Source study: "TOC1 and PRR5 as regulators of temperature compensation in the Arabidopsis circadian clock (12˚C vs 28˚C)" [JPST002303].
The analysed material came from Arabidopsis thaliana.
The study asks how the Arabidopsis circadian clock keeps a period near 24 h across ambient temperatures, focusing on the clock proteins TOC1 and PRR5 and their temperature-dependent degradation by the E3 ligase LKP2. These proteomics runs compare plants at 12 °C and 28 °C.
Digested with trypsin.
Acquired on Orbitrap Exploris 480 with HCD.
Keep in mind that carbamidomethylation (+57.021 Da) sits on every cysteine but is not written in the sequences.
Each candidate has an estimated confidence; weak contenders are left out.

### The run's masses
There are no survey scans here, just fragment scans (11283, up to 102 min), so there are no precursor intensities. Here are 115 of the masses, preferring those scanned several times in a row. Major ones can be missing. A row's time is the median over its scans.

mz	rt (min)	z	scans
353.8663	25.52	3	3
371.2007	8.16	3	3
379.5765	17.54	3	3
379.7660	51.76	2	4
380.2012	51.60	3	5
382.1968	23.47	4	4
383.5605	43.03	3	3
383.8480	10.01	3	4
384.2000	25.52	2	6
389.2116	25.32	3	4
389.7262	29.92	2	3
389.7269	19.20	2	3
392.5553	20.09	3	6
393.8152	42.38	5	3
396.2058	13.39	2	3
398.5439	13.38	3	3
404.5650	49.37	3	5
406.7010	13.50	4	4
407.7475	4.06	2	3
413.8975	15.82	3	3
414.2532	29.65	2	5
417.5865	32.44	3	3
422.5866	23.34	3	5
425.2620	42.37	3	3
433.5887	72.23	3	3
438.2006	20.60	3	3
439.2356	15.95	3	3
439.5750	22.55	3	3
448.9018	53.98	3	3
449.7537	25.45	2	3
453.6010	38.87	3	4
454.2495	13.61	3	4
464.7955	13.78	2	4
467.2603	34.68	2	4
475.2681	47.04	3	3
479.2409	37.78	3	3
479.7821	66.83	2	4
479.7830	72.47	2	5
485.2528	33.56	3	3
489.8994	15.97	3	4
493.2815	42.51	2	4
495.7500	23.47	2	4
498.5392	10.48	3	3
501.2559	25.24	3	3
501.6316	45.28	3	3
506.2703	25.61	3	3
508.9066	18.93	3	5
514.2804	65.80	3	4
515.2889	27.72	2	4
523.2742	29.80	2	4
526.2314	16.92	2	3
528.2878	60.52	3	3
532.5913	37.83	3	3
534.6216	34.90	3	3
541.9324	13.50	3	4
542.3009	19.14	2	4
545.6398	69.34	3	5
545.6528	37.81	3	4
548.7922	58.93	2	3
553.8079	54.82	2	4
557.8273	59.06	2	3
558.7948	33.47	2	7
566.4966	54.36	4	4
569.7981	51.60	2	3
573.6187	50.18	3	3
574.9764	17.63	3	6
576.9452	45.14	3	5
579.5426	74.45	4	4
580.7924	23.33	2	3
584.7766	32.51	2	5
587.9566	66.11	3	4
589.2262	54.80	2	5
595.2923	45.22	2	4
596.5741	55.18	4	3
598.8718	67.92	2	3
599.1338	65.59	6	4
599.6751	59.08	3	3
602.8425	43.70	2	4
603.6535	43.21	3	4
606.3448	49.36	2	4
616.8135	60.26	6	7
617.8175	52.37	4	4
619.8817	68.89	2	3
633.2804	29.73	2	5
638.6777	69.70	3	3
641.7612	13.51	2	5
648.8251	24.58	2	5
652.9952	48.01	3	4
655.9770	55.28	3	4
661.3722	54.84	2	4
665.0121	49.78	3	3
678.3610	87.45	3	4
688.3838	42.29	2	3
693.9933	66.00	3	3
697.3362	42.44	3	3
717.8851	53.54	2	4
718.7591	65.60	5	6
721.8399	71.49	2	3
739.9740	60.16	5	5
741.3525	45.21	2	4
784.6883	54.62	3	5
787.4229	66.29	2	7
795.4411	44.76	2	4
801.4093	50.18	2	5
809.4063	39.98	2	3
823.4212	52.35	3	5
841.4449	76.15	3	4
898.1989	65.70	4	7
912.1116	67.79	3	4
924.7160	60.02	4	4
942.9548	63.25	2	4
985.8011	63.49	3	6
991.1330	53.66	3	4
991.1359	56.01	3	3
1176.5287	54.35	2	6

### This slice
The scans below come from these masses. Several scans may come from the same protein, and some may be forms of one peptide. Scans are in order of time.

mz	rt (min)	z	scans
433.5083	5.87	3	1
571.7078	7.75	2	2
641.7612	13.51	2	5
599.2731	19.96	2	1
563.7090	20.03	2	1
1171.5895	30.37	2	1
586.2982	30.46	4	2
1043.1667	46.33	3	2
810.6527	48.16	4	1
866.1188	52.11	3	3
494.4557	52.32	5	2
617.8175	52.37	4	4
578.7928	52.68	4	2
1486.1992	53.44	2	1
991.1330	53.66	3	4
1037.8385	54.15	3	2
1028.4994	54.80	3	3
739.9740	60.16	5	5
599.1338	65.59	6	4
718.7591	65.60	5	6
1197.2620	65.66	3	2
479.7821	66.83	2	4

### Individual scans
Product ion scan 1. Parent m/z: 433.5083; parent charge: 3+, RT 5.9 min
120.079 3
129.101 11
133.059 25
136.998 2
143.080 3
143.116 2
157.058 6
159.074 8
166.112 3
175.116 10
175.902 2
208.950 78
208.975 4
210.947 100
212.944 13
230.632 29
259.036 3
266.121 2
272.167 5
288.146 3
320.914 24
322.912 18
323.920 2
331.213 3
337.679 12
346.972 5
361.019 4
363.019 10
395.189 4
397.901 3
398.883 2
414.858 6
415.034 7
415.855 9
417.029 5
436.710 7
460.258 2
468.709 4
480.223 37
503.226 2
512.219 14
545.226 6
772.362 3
Peak annotations: y1 +R at 175.116 | y2 +R at 331.213 | y2^2+ at 166.112 | y3 +E at 460.258 | y3^2+ at 230.632 | y4^2+ +D at 288.146 | y5^2+ +V at 337.679 | y6^2+ +D at 395.189 | y7^2+ +M(ox) at 468.709 | y8^2+ +S at 512.219 | y7-CH4SO^2+ at 436.710 | y8-CH4SO^2+ at 480.223
Likeliest peptide: DCSM(ox)DVDERR
How sure: good
Protein: Two-component response regulator-like APRR5 (APRR5, Q6LA42)

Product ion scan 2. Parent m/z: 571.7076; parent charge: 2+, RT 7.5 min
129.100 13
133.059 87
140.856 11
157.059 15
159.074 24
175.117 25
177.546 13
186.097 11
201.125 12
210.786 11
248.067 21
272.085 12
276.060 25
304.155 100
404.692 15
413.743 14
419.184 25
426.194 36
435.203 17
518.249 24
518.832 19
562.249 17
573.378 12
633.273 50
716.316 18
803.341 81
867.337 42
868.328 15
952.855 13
Peak annotations: y1 +R at 175.117 | y2 +E at 304.155 | y3 +D at 419.184 | y4 +V at 518.249 | y5 +D at 633.273 | y7 +SM(ox) at 867.337 | b2 +DC at 276.060 | y7-CH4SO at 803.341 | a2 at 248.067
Likeliest peptide: DCSM(ox)DVDER
How sure: firm
Protein: Two-component response regulator-like APRR5 (APRR5, Q6LA42)

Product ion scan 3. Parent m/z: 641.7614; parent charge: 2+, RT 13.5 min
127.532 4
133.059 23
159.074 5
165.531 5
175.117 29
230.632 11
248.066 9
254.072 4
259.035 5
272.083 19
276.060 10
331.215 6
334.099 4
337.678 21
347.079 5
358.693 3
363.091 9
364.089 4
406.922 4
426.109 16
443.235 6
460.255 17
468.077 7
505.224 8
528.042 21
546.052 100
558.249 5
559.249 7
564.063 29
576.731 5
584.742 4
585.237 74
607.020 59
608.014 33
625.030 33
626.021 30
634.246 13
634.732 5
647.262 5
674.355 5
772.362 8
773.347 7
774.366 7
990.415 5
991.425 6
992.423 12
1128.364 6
Compared with scan 1, the neutral mass is about 15.99 Da lighter. The peaks in common include scan 1's y1, y2, y3 and y5^2+.
Peak annotations: y1 +R at 175.117 | y2 +R at 331.215 | y3 +E at 460.255 | y5 +VD at 674.355 | y5^2+ at 337.678 | b2 +DC at 276.060 | b3 +S at 363.091 | y4-NH3 at 558.249 | y8-NH3 at 990.415 | a2 at 248.066 | y8-NH3 iso1 at 991.425
Likeliest peptide: DCSMDVDERR
How sure: firm
Protein: Two-component response regulator-like APRR5 (APRR5, Q6LA42)

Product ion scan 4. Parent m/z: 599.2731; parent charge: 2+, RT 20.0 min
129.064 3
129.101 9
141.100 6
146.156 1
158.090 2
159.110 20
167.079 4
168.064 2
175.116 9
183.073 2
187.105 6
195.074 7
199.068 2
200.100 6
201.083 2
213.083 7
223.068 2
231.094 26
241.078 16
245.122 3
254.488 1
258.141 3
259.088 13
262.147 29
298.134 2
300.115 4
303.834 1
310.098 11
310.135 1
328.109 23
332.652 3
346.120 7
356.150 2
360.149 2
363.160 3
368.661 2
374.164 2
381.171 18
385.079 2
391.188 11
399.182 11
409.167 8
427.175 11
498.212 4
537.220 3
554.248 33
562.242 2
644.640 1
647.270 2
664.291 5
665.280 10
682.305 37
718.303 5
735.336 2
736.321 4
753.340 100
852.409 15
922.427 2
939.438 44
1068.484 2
Peak annotations: y1 +R at 175.116 | y2 +S at 262.147 | y3 +E at 391.188 | y4 +Y at 554.248 | y5 +Q at 682.305 | y6 +A at 753.340 | y7 +V at 852.409 | y8 +S at 939.438 | y9 +E at 1068.484 | b2 +EE at 259.088 | b3 +S at 346.120 | y1-NH3 at 158.090 | y2-NH3 at 245.122 | y3-NH3 at 374.164 | y4-NH3 at 537.220 | y5-H2O at 664.291 | y5-NH3 at 665.280 | y5-H2O^2+ at 332.652 | y6-H2O at 735.336 | y6-NH3 at 736.321 | y6-NH3^2+ at 368.661 | b2-H2O at 241.078 | b3-H2O at 328.109 | b4-H2O at 427.175 | b5-H2O at 498.212 | a2 at 231.094 | internal-SV-CO at 159.110 | internal-SV at 187.105 | internal-AQ at 200.100 | internal-SVA at 258.141 | internal-AQY at 363.160
Likeliest peptide: EESVAQYESR
How sure: firm
Protein: Two-component response regulator-like APRR5 (APRR5, Q6LA42)

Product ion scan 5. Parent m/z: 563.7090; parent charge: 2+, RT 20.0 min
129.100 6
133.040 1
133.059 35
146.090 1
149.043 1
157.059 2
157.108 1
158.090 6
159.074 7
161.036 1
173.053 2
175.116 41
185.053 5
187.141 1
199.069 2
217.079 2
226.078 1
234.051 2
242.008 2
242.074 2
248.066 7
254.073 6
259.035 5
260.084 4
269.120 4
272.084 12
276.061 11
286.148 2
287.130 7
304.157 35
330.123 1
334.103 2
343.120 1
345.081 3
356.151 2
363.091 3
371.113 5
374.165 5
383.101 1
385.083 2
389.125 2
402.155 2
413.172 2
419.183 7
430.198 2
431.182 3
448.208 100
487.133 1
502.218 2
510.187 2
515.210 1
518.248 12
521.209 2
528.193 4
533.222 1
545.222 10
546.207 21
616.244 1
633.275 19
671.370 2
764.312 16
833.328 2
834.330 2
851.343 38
Relative to scan 2, the neutral mass is about 16.00 Da lighter. Recurring here: scan 2's b2, y1, y2, y3, y4 and y5. Shifted by that mass: scan 2's y7 to 851.343.
Peak annotations: y1 +R at 175.116 | y2 +E at 304.157 | y3 +D at 419.183 | y4 +V at 518.248 | y5 +D at 633.275 | y6 +M at 764.312 | y7 +S at 851.343 | b2 +DC at 276.061 | b3 +S at 363.091 | y1-H2O at 157.108 | y1-NH3 at 158.090 | y2-H2O at 286.148 | y2-NH3 at 287.130 | y3-NH3 at 402.155 | y5-NH3 at 616.244 | y7-H2O at 833.328 | b3-H2O at 345.081 | a2 at 248.066 | internal-DVD at 330.123 | internal-SMD at 334.103 | imm C(cam) at 133.040
Likeliest peptide: DCSMDVDER
How sure: firm
Protein: Two-component response regulator-like APRR5 (APRR5, Q6LA42)

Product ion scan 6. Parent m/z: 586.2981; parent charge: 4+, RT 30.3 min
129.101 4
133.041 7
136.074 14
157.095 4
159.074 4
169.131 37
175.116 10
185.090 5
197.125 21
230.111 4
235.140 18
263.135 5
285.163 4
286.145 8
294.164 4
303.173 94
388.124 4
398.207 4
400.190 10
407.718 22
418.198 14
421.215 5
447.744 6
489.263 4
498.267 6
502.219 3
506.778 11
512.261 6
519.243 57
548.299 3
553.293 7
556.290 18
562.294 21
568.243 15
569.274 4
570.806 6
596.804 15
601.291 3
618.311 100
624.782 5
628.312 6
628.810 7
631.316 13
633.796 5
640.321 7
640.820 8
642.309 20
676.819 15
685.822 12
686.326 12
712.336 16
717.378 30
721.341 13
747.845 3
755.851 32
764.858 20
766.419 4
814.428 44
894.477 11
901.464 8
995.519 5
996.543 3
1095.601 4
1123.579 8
Peak annotations: y1 +R at 175.116 | y2 +Q at 303.173 | y3 +D at 418.198 | y4 +T at 519.243 | y5 +V at 618.311 | y6 +V at 717.378 | y7 +P at 814.428 | y7^2+ at 407.718 | y8 +S at 901.464 | b2 +YV at 263.135 | b3 +H at 400.190 | b4 +R at 556.290 | b6 +PL at 766.419 | b7 +Q at 894.477 | b7^2+ at 447.744 | b8 +T at 995.519 | b8^2+ at 498.267 | b9 +Q at 1123.579 | b9^2+ at 562.294 | b10^2+ +C at 642.309 | b11^2+ +S at 685.822 | b12^2+ +A at 721.341 | b13^2+ +S at 764.858 | y2-H2O at 285.163 | y2-NH3 at 286.145 | y4-NH3 at 502.219 | b8-H2O^2+ at 489.263 | b9-H2O^2+ at 553.293 | b10-NH3^2+ at 633.796 | b11-H2O^2+ at 676.819 | b12-H2O^2+ at 712.336 | b13-H2O^2+ at 755.851 | a2 at 235.140 | internal-SP-CO at 157.095 | internal-SA at 159.074 | internal-PV-CO at 169.131 | internal-SP at 185.090 | internal-PV at 197.125 | internal-QT at 230.111 | internal-HR at 294.164 | internal-PVVTD at 512.261 | internal-PVVTDQ at 640.321 | imm C(cam) at 133.041 | imm Y at 136.074 | b11^2+ iso1 at 686.326
Likeliest peptide: YVHRPLQTQCSASPVVTDQR
How sure: firm
Protein: Two-component response regulator-like APRR5 (APRR5, Q6LA42)

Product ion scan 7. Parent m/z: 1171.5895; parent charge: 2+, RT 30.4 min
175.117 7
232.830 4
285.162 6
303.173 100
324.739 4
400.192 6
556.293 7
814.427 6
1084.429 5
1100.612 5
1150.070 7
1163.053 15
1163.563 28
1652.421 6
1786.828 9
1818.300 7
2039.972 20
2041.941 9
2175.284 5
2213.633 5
Same neutral mass as scan 6, at another charge and at about the same time. Shared peaks include scan 6's b3, b4, y1, y2 and y7.
Peak annotations: y1 +R at 175.117 | y2 +Q at 303.173 | y7 at 814.427 | b3 +YVH at 400.192 | b4 +R at 556.293 | b18 at 2039.972 | y2-H2O at 285.162 | parent-NH3^2+ at 1163.053 | parent-NH3^2+ iso1 at 1163.563
Likeliest peptide: YVHRPLQTQCSASPVVTDQR
How sure: good
Protein: Two-component response regulator-like APRR5 (APRR5, Q6LA42)

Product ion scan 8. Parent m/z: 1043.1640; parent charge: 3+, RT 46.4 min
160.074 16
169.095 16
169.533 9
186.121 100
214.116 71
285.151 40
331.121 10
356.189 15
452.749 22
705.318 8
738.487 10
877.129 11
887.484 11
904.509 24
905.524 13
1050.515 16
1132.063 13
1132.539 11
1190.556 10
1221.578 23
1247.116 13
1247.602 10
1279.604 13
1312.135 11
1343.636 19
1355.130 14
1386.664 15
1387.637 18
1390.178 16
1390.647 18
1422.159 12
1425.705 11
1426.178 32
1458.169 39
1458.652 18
Peak annotations: y8 at 904.509 | y8^2+ at 452.749 | y18^2+ at 1050.515 | y21^2+ +DNI at 1221.578 | y24^2+ +SQD at 1386.664 | y25^2+ +A at 1422.159 | b2 +NV at 214.116 | b3 +A at 285.151 | b4 +A at 356.189 | b13 at 1387.637 | y8-NH3 at 887.484 | a2 at 186.121 | internal-AP at 169.095 | internal-SQD at 331.121
Likeliest peptide: NVAASQDDNIVLM(ox)NQYNTSEPPPNAPRR
How sure: good
Protein: Two-component response regulator-like APRR5 (APRR5, Q6LA42)

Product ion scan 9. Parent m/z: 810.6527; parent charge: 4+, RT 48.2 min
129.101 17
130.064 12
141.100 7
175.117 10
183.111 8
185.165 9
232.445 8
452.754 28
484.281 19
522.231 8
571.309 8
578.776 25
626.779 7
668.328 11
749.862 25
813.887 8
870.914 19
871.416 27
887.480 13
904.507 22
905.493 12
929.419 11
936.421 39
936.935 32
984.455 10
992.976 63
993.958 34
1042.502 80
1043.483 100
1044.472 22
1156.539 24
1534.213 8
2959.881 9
Peak annotations: y1 +R at 175.117 | y8 at 904.507 | y8^2+ at 452.754 | y12^2+ at 668.328 | y13^2+ +Y at 749.862 | y14^2+ +Q at 813.887 | y15^2+ +N at 870.914 | y16^2+ +M at 936.421 | y17^2+ +L at 992.976 | y18^2+ +V at 1042.502 | b5 at 484.281 | b6 +S at 571.309 | b9 +QDD at 929.419 | b10^2+ +N at 522.231 | b11 +I at 1156.539 | b11^2+ at 578.776 | b16^2+ at 871.416 | y8-NH3 at 887.480 | y17-NH3^2+ at 984.455
Likeliest peptide: KNVAASQDDNIVLMNQYNTSEPPPNAPRR
How sure: good
Protein: Two-component response regulator-like APRR5 (APRR5, Q6LA42)

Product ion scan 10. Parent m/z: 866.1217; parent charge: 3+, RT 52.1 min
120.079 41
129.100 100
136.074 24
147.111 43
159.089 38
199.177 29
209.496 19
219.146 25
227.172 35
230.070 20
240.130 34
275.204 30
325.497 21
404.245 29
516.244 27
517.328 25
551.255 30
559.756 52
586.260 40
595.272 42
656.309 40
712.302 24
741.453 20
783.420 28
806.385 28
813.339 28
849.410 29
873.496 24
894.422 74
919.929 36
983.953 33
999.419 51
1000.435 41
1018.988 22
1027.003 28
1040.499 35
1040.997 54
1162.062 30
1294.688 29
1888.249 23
Peak annotations: y1 +K at 147.111 | y2 +K at 275.204 | y3 +E at 404.245 | y4 +I at 517.328 | y7 +DQL at 873.496 | y11 at 1294.688 | y14^2+ +SAI at 783.420 | b8 at 894.422 | b9^2+ +H at 516.244 | b10^2+ +S at 559.756 | b11^2+ +A at 595.272 | b17^2+ at 919.929 | b18^2+ +Q at 983.953 | b19^2+ +L at 1040.499 | y1-H2O at 129.100 | b11-H2O^2+ at 586.260 | imm Y at 136.074 | b19^2+ iso1 at 1040.997
Likeliest peptide: RYVSSATEHSAIGNHIDQLIEKK
How sure: firm
Protein: Two-component response regulator-like APRR5 (APRR5, Q6LA42)

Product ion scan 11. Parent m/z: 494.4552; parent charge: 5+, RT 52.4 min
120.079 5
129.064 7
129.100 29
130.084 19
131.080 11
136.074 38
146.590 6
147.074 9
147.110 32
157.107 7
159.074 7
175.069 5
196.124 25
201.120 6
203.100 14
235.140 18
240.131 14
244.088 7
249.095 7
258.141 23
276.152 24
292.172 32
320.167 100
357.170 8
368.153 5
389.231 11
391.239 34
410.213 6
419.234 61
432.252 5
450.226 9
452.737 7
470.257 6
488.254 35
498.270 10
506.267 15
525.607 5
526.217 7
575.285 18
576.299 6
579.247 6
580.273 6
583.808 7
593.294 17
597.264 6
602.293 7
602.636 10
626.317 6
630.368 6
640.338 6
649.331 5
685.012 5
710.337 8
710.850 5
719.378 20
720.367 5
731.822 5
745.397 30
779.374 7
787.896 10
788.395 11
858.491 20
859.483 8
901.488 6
Against scan 10, the neutral mass is about 128.10 Da lighter. Shared peaks include that scan's y1. Moved by the same mass, divided by the ion's charge: scan 10's y4 to 389.231 (y3 here), y7 to 745.397 (y6 here), y14^2+ to 719.378 (y13^2+ here).
Peak annotations: y1 +K at 147.110 | y2 +E at 276.152 | y3 +I at 389.231 | y5 +QL at 630.368 | y6 +D at 745.397 | y7 +I at 858.491 | y8^2+ +H at 498.270 | y10^2+ +GN at 583.808 | y11^2+ +I at 640.338 | y13^2+ +SA at 719.378 | y14^2+ +H at 787.896 | y14^3+ at 525.607 | y16^3+ +TE at 602.293 | b2 +RY at 320.167 | b3 +V at 419.234 | b4 +S at 506.267 | b5 +S at 593.294 | b16^3+ at 575.285 | y1-H2O at 129.100 | y1-NH3 at 130.084 | y2-H2O at 258.141 | b4-H2O at 488.254 | a2 at 292.172 | a3 at 391.239 | internal-SA-CO at 131.080 | internal-SS-CO at 147.074 | internal-SA at 159.074 | internal-SS at 175.069 | internal-DQ at 244.088 | internal-IDQ at 357.170 | internal-TEH at 368.153 | internal-IDQL at 470.257 | imm Y at 136.074 | y14^2+ iso1 at 788.395
Likeliest peptide: RYVSSATEHSAIGNHIDQLIEK
How sure: firm
Protein: Two-component response regulator-like APRR5 (APRR5, Q6LA42)

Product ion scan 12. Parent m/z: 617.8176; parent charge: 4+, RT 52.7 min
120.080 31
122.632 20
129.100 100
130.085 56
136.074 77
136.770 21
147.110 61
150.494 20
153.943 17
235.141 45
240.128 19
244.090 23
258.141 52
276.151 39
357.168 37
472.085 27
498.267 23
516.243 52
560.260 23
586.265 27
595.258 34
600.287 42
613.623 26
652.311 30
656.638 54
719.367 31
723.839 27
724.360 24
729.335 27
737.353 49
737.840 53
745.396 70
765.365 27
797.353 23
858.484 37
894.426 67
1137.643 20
Same neutral mass as scan 11, at another charge and at about the same time. Recurring here: scan 11's y1, y2, y6, y7, y8^2+ and y13^2+.
Peak annotations: y1 +K at 147.110 | y2 +E at 276.151 | y6 at 745.396 | y7 +I at 858.484 | y8^2+ +H at 498.267 | y13^2+ at 719.367 | b7 at 765.365 | b8 +E at 894.426 | b9^2+ +H at 516.243 | b14^2+ at 737.353 | b17^3+ +HID at 613.623 | y1-H2O at 129.100 | y1-NH3 at 130.085 | y2-H2O at 258.141 | b11-H2O^2+ at 586.265 | b15-NH3^2+ at 797.353 | internal-DQ at 244.090 | imm Y at 136.074
Likeliest peptide: RYVSSATEHSAIGNHIDQLIEK
How sure: good
Protein: Two-component response regulator-like APRR5 (APRR5, Q6LA42)

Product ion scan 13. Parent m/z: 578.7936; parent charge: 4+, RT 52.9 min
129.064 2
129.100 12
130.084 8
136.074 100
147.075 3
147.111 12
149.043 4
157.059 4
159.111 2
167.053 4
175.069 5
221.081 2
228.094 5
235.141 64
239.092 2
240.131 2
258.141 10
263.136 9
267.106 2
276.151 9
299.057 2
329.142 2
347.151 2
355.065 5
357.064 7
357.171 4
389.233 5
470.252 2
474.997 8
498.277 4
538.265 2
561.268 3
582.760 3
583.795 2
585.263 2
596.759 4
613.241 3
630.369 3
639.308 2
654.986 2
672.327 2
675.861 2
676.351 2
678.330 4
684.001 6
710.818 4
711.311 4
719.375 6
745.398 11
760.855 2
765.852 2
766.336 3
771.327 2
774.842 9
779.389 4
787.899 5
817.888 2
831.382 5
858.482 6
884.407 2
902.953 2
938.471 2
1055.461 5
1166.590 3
Compared with scan 11, the neutral mass is about 156.09 Da lighter. Shared peaks include that scan's y2, y3, y5, y6, y7, y8^2+, y13^2+ and y14^2+. Moved by the same mass: that scan's b3 to 263.136 (b2 here).
Peak annotations: y1 +K at 147.111 | y2 +E at 276.151 | y3 +I at 389.233 | y5 +QL at 630.369 | y6 +D at 745.398 | y7 +I at 858.482 | y8^2+ +H at 498.277 | y10 +GN at 1166.590 | y12^2+ +AI at 675.861 | y13^2+ +S at 719.375 | y14^2+ +H at 787.899 | y16^2+ +TE at 902.953 | y17^2+ +A at 938.471 | y18^3+ +S at 654.986 | y19^3+ +S at 684.001 | b2 +YV at 263.136 | y1-H2O at 129.100 | y1-NH3 at 130.084 | y2-H2O at 258.141 | y14-NH3^2+ at 779.389 | a2 at 235.141 | internal-SS-CO at 147.075 | internal-SS-H2O at 157.059 | internal-SS at 175.069 | internal-EH at 267.106 | internal-SSAT at 347.151 | internal-IDQ at 357.171 | internal-IDQL at 470.252 | imm Y at 136.074
Likeliest peptide: YVSSATEHSAIGNHIDQLIEK
How sure: firm
Protein: Two-component response regulator-like APRR5 (APRR5, Q6LA42)

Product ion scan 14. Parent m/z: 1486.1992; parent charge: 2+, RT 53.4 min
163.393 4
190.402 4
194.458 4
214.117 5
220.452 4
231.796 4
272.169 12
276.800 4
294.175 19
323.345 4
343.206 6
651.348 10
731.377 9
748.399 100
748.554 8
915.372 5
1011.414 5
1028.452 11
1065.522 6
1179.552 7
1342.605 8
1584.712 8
Peak annotations: y2 +PR at 272.169 | y3 +A at 343.206 | y6 +PPN at 651.348 | y7 +P at 748.399 | y10 +TSE at 1065.522 | y11 +N at 1179.552 | y12 +Y at 1342.605 | y14 +NQ at 1584.712 | b2 +NV at 214.117 | b9 at 915.372 | b10 +I at 1028.452 | y7-NH3 at 731.377 | b10-NH3 at 1011.414
Likeliest peptide: NVAASQDDNIVLM(ox)NQYNTSEPPPNAPR
How sure: good
Protein: Two-component response regulator-like APRR5 (APRR5, Q6LA42)

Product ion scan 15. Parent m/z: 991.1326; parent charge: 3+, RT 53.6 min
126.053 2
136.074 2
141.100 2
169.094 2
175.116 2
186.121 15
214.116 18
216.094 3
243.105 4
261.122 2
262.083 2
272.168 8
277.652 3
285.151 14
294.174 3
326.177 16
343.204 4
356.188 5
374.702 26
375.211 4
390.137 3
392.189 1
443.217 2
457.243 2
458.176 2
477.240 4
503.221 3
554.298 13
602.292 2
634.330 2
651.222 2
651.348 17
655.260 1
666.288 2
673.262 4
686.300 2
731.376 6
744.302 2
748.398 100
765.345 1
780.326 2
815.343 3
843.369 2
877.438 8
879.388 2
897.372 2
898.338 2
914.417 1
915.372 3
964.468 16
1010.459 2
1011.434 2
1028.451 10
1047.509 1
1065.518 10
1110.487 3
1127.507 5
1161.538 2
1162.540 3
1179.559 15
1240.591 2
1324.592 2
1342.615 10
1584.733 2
Same neutral mass as scan 14, at another charge and at about the same time. The peaks in common include scan 14's b10, y2, y3, y6, y7, y10, y11 and y12.
Peak annotations: y1 +R at 175.116 | y2 +P at 272.168 | y3 +A at 343.204 | y4 +N at 457.243 | y5 +P at 554.298 | y5^2+ at 277.652 | y6 +P at 651.348 | y6^2+ at 326.177 | y7 +P at 748.398 | y7^2+ at 374.702 | y8 +E at 877.438 | y9 +S at 964.468 | y10 +T at 1065.518 | y11 +N at 1179.559 | y12 +Y at 1342.615 | b2 +NV at 214.116 | b3 +A at 285.151 | b4 +A at 356.188 | b5 +S at 443.217 | b7 +QD at 686.300 | b9 +DN at 915.372 | b10 +I at 1028.451 | b11 +V at 1127.507 | b12 +L at 1240.591 | y7-NH3 at 731.376 | y10-H2O at 1047.509 | y11-H2O at 1161.538 | y11-NH3 at 1162.540 | b9-NH3 at 898.338 | b11-NH3 at 1110.487 | a2 at 186.121 | internal-AP-CO at 141.100 | internal-AP at 169.094 | internal-SQ at 216.094 | internal-NQ at 243.105 | internal-LM(ox) at 261.122 | internal-M(ox)N at 262.083 | internal-M(ox)NQ at 390.137 | internal-PPPNA at 477.240 | internal-LM(ox)NQ at 503.221 | imm Y at 136.074
Likeliest peptide: NVAASQDDNIVLM(ox)NQYNTSEPPPNAPR
How sure: firm
Protein: Two-component response regulator-like APRR5 (APRR5, Q6LA42)

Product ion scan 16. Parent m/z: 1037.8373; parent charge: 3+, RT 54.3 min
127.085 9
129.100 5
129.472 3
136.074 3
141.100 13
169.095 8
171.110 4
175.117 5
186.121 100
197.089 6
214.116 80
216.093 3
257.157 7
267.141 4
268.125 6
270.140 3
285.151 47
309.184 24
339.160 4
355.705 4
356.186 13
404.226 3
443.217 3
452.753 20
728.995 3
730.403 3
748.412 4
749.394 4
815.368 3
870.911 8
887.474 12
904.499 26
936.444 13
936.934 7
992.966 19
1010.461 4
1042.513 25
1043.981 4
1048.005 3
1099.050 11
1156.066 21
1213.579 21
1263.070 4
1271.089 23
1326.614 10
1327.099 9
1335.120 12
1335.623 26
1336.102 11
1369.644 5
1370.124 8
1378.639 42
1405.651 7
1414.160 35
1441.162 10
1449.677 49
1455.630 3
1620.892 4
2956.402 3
Relative to scan 8, this peptide measures about 15.98 Da lighter. Recurring here: scan 8's b2, b3, b4, y8 and y8^2+. Moved by the same mass, divided by the ion's charge: scan 8's y18^2+ to 1042.513, y21^2+ to 1213.579, y25^2+ to 1414.160.
Peak annotations: y1 +R at 175.117 | y6^2+ at 355.705 | y7^2+ +P at 404.226 | y8 +P at 904.499 | y8^2+ at 452.753 | y15^2+ at 870.911 | y16^2+ +M at 936.444 | y17^2+ +L at 992.966 | y18^2+ +V at 1042.513 | y19^2+ +I at 1099.050 | y20^2+ +N at 1156.066 | y21^2+ +D at 1213.579 | y22^2+ +D at 1271.089 | y23^2+ +Q at 1335.120 | y24^2+ +S at 1378.639 | y25^2+ +A at 1414.160 | y26^2+ +A at 1449.677 | b2 +NV at 214.116 | b3 +A at 285.151 | b4 +A at 356.186 | b5 +S at 443.217 | y8-NH3 at 887.474 | y23-NH3^2+ at 1326.614 | y24-H2O^2+ at 1369.644 | y24-NH3^2+ at 1370.124 | y25-NH3^2+ at 1405.651 | y26-NH3^2+ at 1441.162 | b2-NH3 at 197.089 | b3-H2O at 267.141 | b3-NH3 at 268.125 | b4-NH3 at 339.160 | a2 at 186.121 | a3 at 257.157 | internal-AP-CO at 141.100 | internal-AP at 169.095 | internal-VA at 171.110 | internal-SQ at 216.093 | imm Y at 136.074 | y23^2+ iso1 at 1335.623
Likeliest peptide: NVAASQDDNIVLMNQYNTSEPPPNAPRR
How sure: firm
Protein: Two-component response regulator-like APRR5 (APRR5, Q6LA42)

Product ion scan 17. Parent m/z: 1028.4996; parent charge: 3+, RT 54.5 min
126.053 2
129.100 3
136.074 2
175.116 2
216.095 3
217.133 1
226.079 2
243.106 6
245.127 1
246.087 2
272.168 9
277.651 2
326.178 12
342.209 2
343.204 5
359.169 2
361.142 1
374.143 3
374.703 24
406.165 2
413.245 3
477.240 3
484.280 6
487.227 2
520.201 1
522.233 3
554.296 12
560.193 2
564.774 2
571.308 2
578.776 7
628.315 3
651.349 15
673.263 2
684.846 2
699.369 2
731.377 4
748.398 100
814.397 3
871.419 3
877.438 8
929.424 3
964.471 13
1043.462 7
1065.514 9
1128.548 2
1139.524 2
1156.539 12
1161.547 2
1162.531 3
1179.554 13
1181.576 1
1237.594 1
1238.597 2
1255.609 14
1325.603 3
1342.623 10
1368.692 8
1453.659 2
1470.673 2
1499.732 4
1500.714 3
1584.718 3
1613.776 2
Compared with scan 9, this peptide measures about 156.10 Da lighter. The peaks in common include that scan's b5, b6, b9, b10^2+, b11, b11^2+, b16^2+ and y1. Moved by the same mass, divided by the ion's charge: that scan's y8 to 748.398 (y7 here), y8^2+ to 374.703 (y7^2+ here).
Peak annotations: y1 +R at 175.116 | y2 +P at 272.168 | y3 +A at 343.204 | y5 +PN at 554.296 | y5^2+ at 277.651 | y6 +P at 651.349 | y6^2+ at 326.178 | y7 +P at 748.398 | y7^2+ at 374.703 | y8 +E at 877.438 | y9 +S at 964.471 | y10 +T at 1065.514 | y11 +N at 1179.554 | y12 +Y at 1342.623 | y13 +Q at 1470.673 | y14 +N at 1584.718 | b3 +KNV at 342.209 | b4 +A at 413.245 | b5 +A at 484.280 | b6 +S at 571.308 | b7 +Q at 699.369 | b8 +D at 814.397 | b9 +D at 929.424 | b10 +N at 1043.462 | b10^2+ at 522.233 | b11 +I at 1156.539 | b11^2+ at 578.776 | b12 +V at 1255.609 | b12^2+ at 628.315 | b13 +L at 1368.692 | b13^2+ at 684.846 | b14 +M at 1499.732 | b15 +N at 1613.776 | b16^2+ +Q at 871.419 | y7-NH3 at 731.377 | y11-H2O at 1161.547 | y11-NH3 at 1162.531 | y12-NH3 at 1325.603 | y13-NH3 at 1453.659 | b11-NH3 at 1139.524 | b12-H2O at 1237.594 | b12-NH3 at 1238.597 | a11 at 1128.548 | internal-SQ at 216.095 | internal-LM-CO at 217.133 | internal-NQ at 243.106 | internal-LM at 245.127 | internal-MN at 246.087 | internal-LMN at 359.169 | internal-MNQ at 374.143 | internal-NQY at 406.165 | internal-PPPNA at 477.240 | internal-LMNQ at 487.227 | imm Y at 136.074
Likeliest peptide: KNVAASQDDNIVLMNQYNTSEPPPNAPR
How sure: firm
Protein: Two-component response regulator-like APRR5 (APRR5, Q6LA42)

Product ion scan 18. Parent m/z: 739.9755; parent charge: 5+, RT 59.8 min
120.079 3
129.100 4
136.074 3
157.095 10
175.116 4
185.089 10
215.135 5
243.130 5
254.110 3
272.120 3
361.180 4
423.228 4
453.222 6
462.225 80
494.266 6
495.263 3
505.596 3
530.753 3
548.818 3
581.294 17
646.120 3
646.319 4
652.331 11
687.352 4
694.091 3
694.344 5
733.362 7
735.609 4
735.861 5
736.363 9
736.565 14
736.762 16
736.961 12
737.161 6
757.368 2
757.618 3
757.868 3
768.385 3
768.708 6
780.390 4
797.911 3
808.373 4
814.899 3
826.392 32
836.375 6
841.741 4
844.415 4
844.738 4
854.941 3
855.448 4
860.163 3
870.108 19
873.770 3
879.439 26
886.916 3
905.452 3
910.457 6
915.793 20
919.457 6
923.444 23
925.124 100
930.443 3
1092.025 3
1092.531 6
Peak annotations: y1 +R at 175.116 | y3 +FT at 423.228 | y4 +A at 494.266 | y5 +S at 581.294 | y6 +A at 652.331 | y8 +SS at 826.392 | y9 +P at 923.444 | y9^2+ at 462.225 | y10^2+ +H at 530.753 | y15^2+ at 814.899 | y17^2+ +SG at 886.916 | y18^2+ +S at 930.443 | b2 +IE at 243.130 | b9^2+ at 548.818 | b14^2+ at 797.911 | b15^2+ +N at 854.941 | b20^2+ at 1092.025 | b21^3+ +R at 780.390 | b23^3+ +PS at 841.741 | b24^3+ +L at 879.439 | b25^3+ +H at 925.124 | y7-H2O^2+ at 361.180 | y9-H2O^2+ at 453.222 | b16-NH3^2+ at 910.457 | a2 at 215.135 | parent-H2O^5+ at 736.363 | parent-NH3^5+ at 736.565 | internal-PS-CO at 157.095 | internal-PS at 185.089 | internal-PSS-H2O at 254.110 | internal-PSS at 272.120 | imm F at 120.079 | parent-NH3^5+ iso1 at 736.762 | parent-NH3^5+ iso2 at 736.961 | parent-NH3^5+ iso3 at 737.161 | b15^2+ iso1 at 855.448 | b20^2+ iso1 at 1092.531
Likeliest peptide: IELDLSLRRPNASENQSSGDRPSLHPSSASAFTR
How sure: firm
Protein: Two-component response regulator-like APRR5 (APRR5, Q6LA42)

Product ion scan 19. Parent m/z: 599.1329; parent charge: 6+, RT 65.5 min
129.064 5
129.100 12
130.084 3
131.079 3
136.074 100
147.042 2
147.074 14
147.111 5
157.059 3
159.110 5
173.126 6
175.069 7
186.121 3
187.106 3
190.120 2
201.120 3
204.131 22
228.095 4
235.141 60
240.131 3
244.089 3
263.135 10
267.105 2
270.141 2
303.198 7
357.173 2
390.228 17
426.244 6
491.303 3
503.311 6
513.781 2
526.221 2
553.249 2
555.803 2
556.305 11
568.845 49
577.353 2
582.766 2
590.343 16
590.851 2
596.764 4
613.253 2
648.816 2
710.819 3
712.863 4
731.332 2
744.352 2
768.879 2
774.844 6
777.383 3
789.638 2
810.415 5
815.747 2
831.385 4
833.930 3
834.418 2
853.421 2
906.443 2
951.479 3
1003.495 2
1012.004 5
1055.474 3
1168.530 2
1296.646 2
Peak annotations: y1 +K at 147.111 | y2 +G at 204.131 | y3 +V at 303.198 | y4 +S at 390.228 | y5 +L at 503.311 | y6 +S at 590.343 | y11 at 1168.530 | y12^2+ +K at 648.816 | y13^2+ +K at 712.863 | y14^2+ +E at 777.383 | y15^2+ +I at 833.930 | y18^2+ +DQL at 1012.004 | y26^3+ at 951.479 | b2 +YV at 263.135 | y1-H2O at 129.100 | y1-NH3 at 130.084 | y2-H2O at 186.121 | y2-NH3 at 187.106 | y18-NH3^2+ at 1003.495 | a2 at 235.141 | internal-SS-CO at 147.074 | internal-SS-H2O at 157.059 | internal-SL-CO at 173.126 | internal-SS at 175.069 | internal-SL at 201.120 | internal-DQ at 244.089 | internal-EH at 267.105 | internal-IDQ at 357.173 | imm Y at 136.074
Likeliest peptide: YVSSATEHSAIGNHIDQLIEKKNEDGYSLSVGK
How sure: good
Protein: Two-component response regulator-like APRR5 (APRR5, Q6LA42)

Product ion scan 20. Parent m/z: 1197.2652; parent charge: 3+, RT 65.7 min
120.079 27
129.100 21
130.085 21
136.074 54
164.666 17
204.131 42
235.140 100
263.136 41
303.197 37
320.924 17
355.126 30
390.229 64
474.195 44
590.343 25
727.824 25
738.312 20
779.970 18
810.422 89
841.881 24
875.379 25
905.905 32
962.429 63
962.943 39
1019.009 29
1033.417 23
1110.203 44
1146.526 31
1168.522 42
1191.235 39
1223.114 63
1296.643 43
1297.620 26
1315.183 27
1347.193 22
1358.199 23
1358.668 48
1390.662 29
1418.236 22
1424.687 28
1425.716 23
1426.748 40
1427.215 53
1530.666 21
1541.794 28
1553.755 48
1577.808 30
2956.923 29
Same neutral mass as scan 19, in a different charge state and at about the same time. The peaks in common include scan 19's b2, y2, y3, y4, y6 and y11.
Peak annotations: y2 +GK at 204.131 | y3 +V at 303.197 | y4 +S at 390.229 | y6 +SL at 590.343 | y8 +GY at 810.422 | y11 +NED at 1168.522 | y12 +K at 1296.643 | y14 +EK at 1553.755 | y25^2+ at 1358.199 | y26^2+ +H at 1426.748 | y28^2+ +TE at 1541.794 | b2 +YV at 263.136 | b7 at 738.312 | b8 +H at 875.379 | b9 +S at 962.429 | b11 +AI at 1146.526 | b14^2+ +GNH at 727.824 | b16^2+ +ID at 841.881 | b17^2+ +Q at 905.905 | b19^2+ +LI at 1019.009 | b25^2+ at 1390.662 | y1-H2O at 129.100 | y1-NH3 at 130.085 | a2 at 235.140 | parent-H2O^3+ at 1191.235 | imm Y at 136.074
Likeliest peptide: YVSSATEHSAIGNHIDQLIEKKNEDGYSLSVGK
How sure: firm
Protein: Two-component response regulator-like APRR5 (APRR5, Q6LA42)

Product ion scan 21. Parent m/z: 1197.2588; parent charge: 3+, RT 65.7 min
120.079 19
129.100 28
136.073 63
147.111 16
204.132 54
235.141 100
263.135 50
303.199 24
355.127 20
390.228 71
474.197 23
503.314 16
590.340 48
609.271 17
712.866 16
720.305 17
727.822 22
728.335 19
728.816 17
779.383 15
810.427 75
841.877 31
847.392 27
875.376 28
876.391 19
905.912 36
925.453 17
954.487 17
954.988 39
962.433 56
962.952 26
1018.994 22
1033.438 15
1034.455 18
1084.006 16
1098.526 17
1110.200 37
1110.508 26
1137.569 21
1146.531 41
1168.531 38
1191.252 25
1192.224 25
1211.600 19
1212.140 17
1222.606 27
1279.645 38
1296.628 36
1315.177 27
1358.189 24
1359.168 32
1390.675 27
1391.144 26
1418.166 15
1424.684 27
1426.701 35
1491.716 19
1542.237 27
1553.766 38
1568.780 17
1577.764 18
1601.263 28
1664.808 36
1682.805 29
The same neutral mass as scan 19, in a different charge state and at about the same time. The peaks in common include that scan's y1, y2, y3, y4, y5, y6, y11 and y13^2+.
Peak annotations: y1 +K at 147.111 | y2 +G at 204.132 | y3 +V at 303.199 | y4 +S at 390.228 | y5 +L at 503.314 | y6 +S at 590.340 | y8 +GY at 810.427 | y9 +D at 925.453 | y11 +NE at 1168.531 | y12 +K at 1296.628 | y13^2+ +K at 712.866 | y14 +E at 1553.766 | y17^2+ +QLI at 954.487 | y22^2+ at 1222.606 | y25^2+ +SAI at 1358.189 | y26^2+ +H at 1426.701 | b2 +YV at 263.135 | b6 at 609.271 | b8 +EH at 875.376 | b10 +SA at 1033.438 | b11 +I at 1146.531 | b14^2+ +GNH at 727.822 | b16^2+ +ID at 841.877 | b17^2+ +Q at 905.912 | b19^2+ +LI at 1018.994 | b22^2+ +EKK at 1211.600 | b25^2+ +NED at 1390.675 | y1-H2O at 129.100 | y29-NH3^2+ at 1568.780 | b7-H2O at 720.305 | b27-H2O^2+ at 1491.716 | a2 at 235.141 | parent-H2O^3+ at 1191.252 | imm Y at 136.073
Likeliest peptide: YVSSATEHSAIGNHIDQLIEKKNEDGYSLSVGK
How sure: firm
Protein: Two-component response regulator-like APRR5 (APRR5, Q6LA42)

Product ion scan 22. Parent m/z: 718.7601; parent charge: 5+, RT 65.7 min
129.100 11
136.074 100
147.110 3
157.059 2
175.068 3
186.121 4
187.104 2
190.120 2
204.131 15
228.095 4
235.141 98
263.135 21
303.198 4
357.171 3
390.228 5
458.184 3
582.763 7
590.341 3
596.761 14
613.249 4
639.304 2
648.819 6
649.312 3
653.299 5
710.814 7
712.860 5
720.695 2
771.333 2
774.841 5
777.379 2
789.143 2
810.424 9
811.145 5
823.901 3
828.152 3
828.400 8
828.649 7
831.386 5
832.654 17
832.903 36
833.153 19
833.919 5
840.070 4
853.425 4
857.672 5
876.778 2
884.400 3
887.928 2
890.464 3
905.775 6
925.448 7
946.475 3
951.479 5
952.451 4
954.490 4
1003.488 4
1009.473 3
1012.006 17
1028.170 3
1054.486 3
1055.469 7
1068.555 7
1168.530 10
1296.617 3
Same neutral mass as scan 21, at another charge and at about the same time. Recurring here: that scan's y4, y6, y8, y9, y11, y12, y13^2+ and y17^2+.
Peak annotations: y1 +K at 147.110 | y2 +G at 204.131 | y3 +V at 303.198 | y4 +S at 390.228 | y6 +SL at 590.341 | y8 +GY at 810.424 | y9 +D at 925.448 | y10 +E at 1054.486 | y11 +N at 1168.530 | y12 +K at 1296.617 | y12^2+ at 648.819 | y13^2+ +K at 712.860 | y14^2+ +E at 777.379 | y15^2+ +I at 833.919 | y16^2+ +L at 890.464 | y17^2+ +Q at 954.490 | y18^2+ +D at 1012.006 | y19^2+ +I at 1068.555 | y24^3+ at 876.778 | y26^3+ +HS at 951.479 | y28^3+ +TE at 1028.170 | b2 +YV at 263.135 | y1-H2O at 129.100 | y2-H2O at 186.121 | y2-NH3 at 187.104 | y18-NH3^2+ at 1003.488 | a2 at 235.141 | internal-SS-H2O at 157.059 | internal-SS at 175.068 | internal-IDQ at 357.171 | imm Y at 136.074
Likeliest peptide: YVSSATEHSAIGNHIDQLIEKKNEDGYSLSVGK
How sure: firm
Protein: Two-component response regulator-like APRR5 (APRR5, Q6LA42)

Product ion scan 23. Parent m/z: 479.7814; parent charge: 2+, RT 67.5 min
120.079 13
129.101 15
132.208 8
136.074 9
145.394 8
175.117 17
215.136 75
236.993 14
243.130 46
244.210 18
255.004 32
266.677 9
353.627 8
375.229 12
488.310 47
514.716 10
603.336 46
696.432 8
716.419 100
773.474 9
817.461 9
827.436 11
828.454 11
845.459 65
Peak annotations: y1 +R at 175.117 | y3 +SL at 375.229 | y4 +L at 488.310 | y5 +D at 603.336 | y6 +L at 716.419 | y7 +E at 845.459 | b2 +IE at 243.130 | a2 at 215.136
Likeliest peptide: IELDLSLR
How sure: firm
Protein: Two-component response regulator-like APRR5 (APRR5, Q6LA42)

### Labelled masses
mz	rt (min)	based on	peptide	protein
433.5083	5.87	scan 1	DCSM(ox)DVDERR	APRR5
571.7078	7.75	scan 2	DCSM(ox)DVDER	APRR5
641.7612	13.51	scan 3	DCSMDVDERR	APRR5
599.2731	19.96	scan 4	EESVAQYESR	APRR5
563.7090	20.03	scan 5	DCSMDVDER	APRR5
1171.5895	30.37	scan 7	YVHRPLQTQCSASPVVTDQR	APRR5
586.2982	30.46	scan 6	YVHRPLQTQCSASPVVTDQR	APRR5
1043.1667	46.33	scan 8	NVAASQDDNIVLM(ox)NQYNTSEPPPNAPRR	APRR5
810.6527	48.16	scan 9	KNVAASQDDNIVLMNQYNTSEPPPNAPRR	APRR5
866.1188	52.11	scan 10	RYVSSATEHSAIGNHIDQLIEKK	APRR5
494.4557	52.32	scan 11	RYVSSATEHSAIGNHIDQLIEK	APRR5
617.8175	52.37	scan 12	RYVSSATEHSAIGNHIDQLIEK	APRR5
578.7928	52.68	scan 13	YVSSATEHSAIGNHIDQLIEK	APRR5
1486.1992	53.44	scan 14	NVAASQDDNIVLM(ox)NQYNTSEPPPNAPR	APRR5
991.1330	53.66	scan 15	NVAASQDDNIVLM(ox)NQYNTSEPPPNAPR	APRR5
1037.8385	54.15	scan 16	NVAASQDDNIVLMNQYNTSEPPPNAPRR	APRR5
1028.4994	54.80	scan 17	KNVAASQDDNIVLMNQYNTSEPPPNAPR	APRR5
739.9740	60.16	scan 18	IELDLSLRRPNASENQSSGDRPSLHPSSASAFTR	APRR5
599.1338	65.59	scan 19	YVSSATEHSAIGNHIDQLIEKKNEDGYSLSVGK	APRR5
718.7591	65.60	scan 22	YVSSATEHSAIGNHIDQLIEKKNEDGYSLSVGK	APRR5
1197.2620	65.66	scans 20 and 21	YVSSATEHSAIGNHIDQLIEKKNEDGYSLSVGK	APRR5
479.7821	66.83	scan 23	IELDLSLR	APRR5

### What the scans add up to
- Scans 1, 2, 3, 4, 5, 6, 7, 8, 9, 10, 11, 12, 13, 14, 15, 16, 17, 18, 19, 20, 21, 22 and 23: 14 peptides of Two-component response regulator-like APRR5 (APRR5, Q6LA42). These scans cover residues 282-374 and 460-502 of its 558 residues.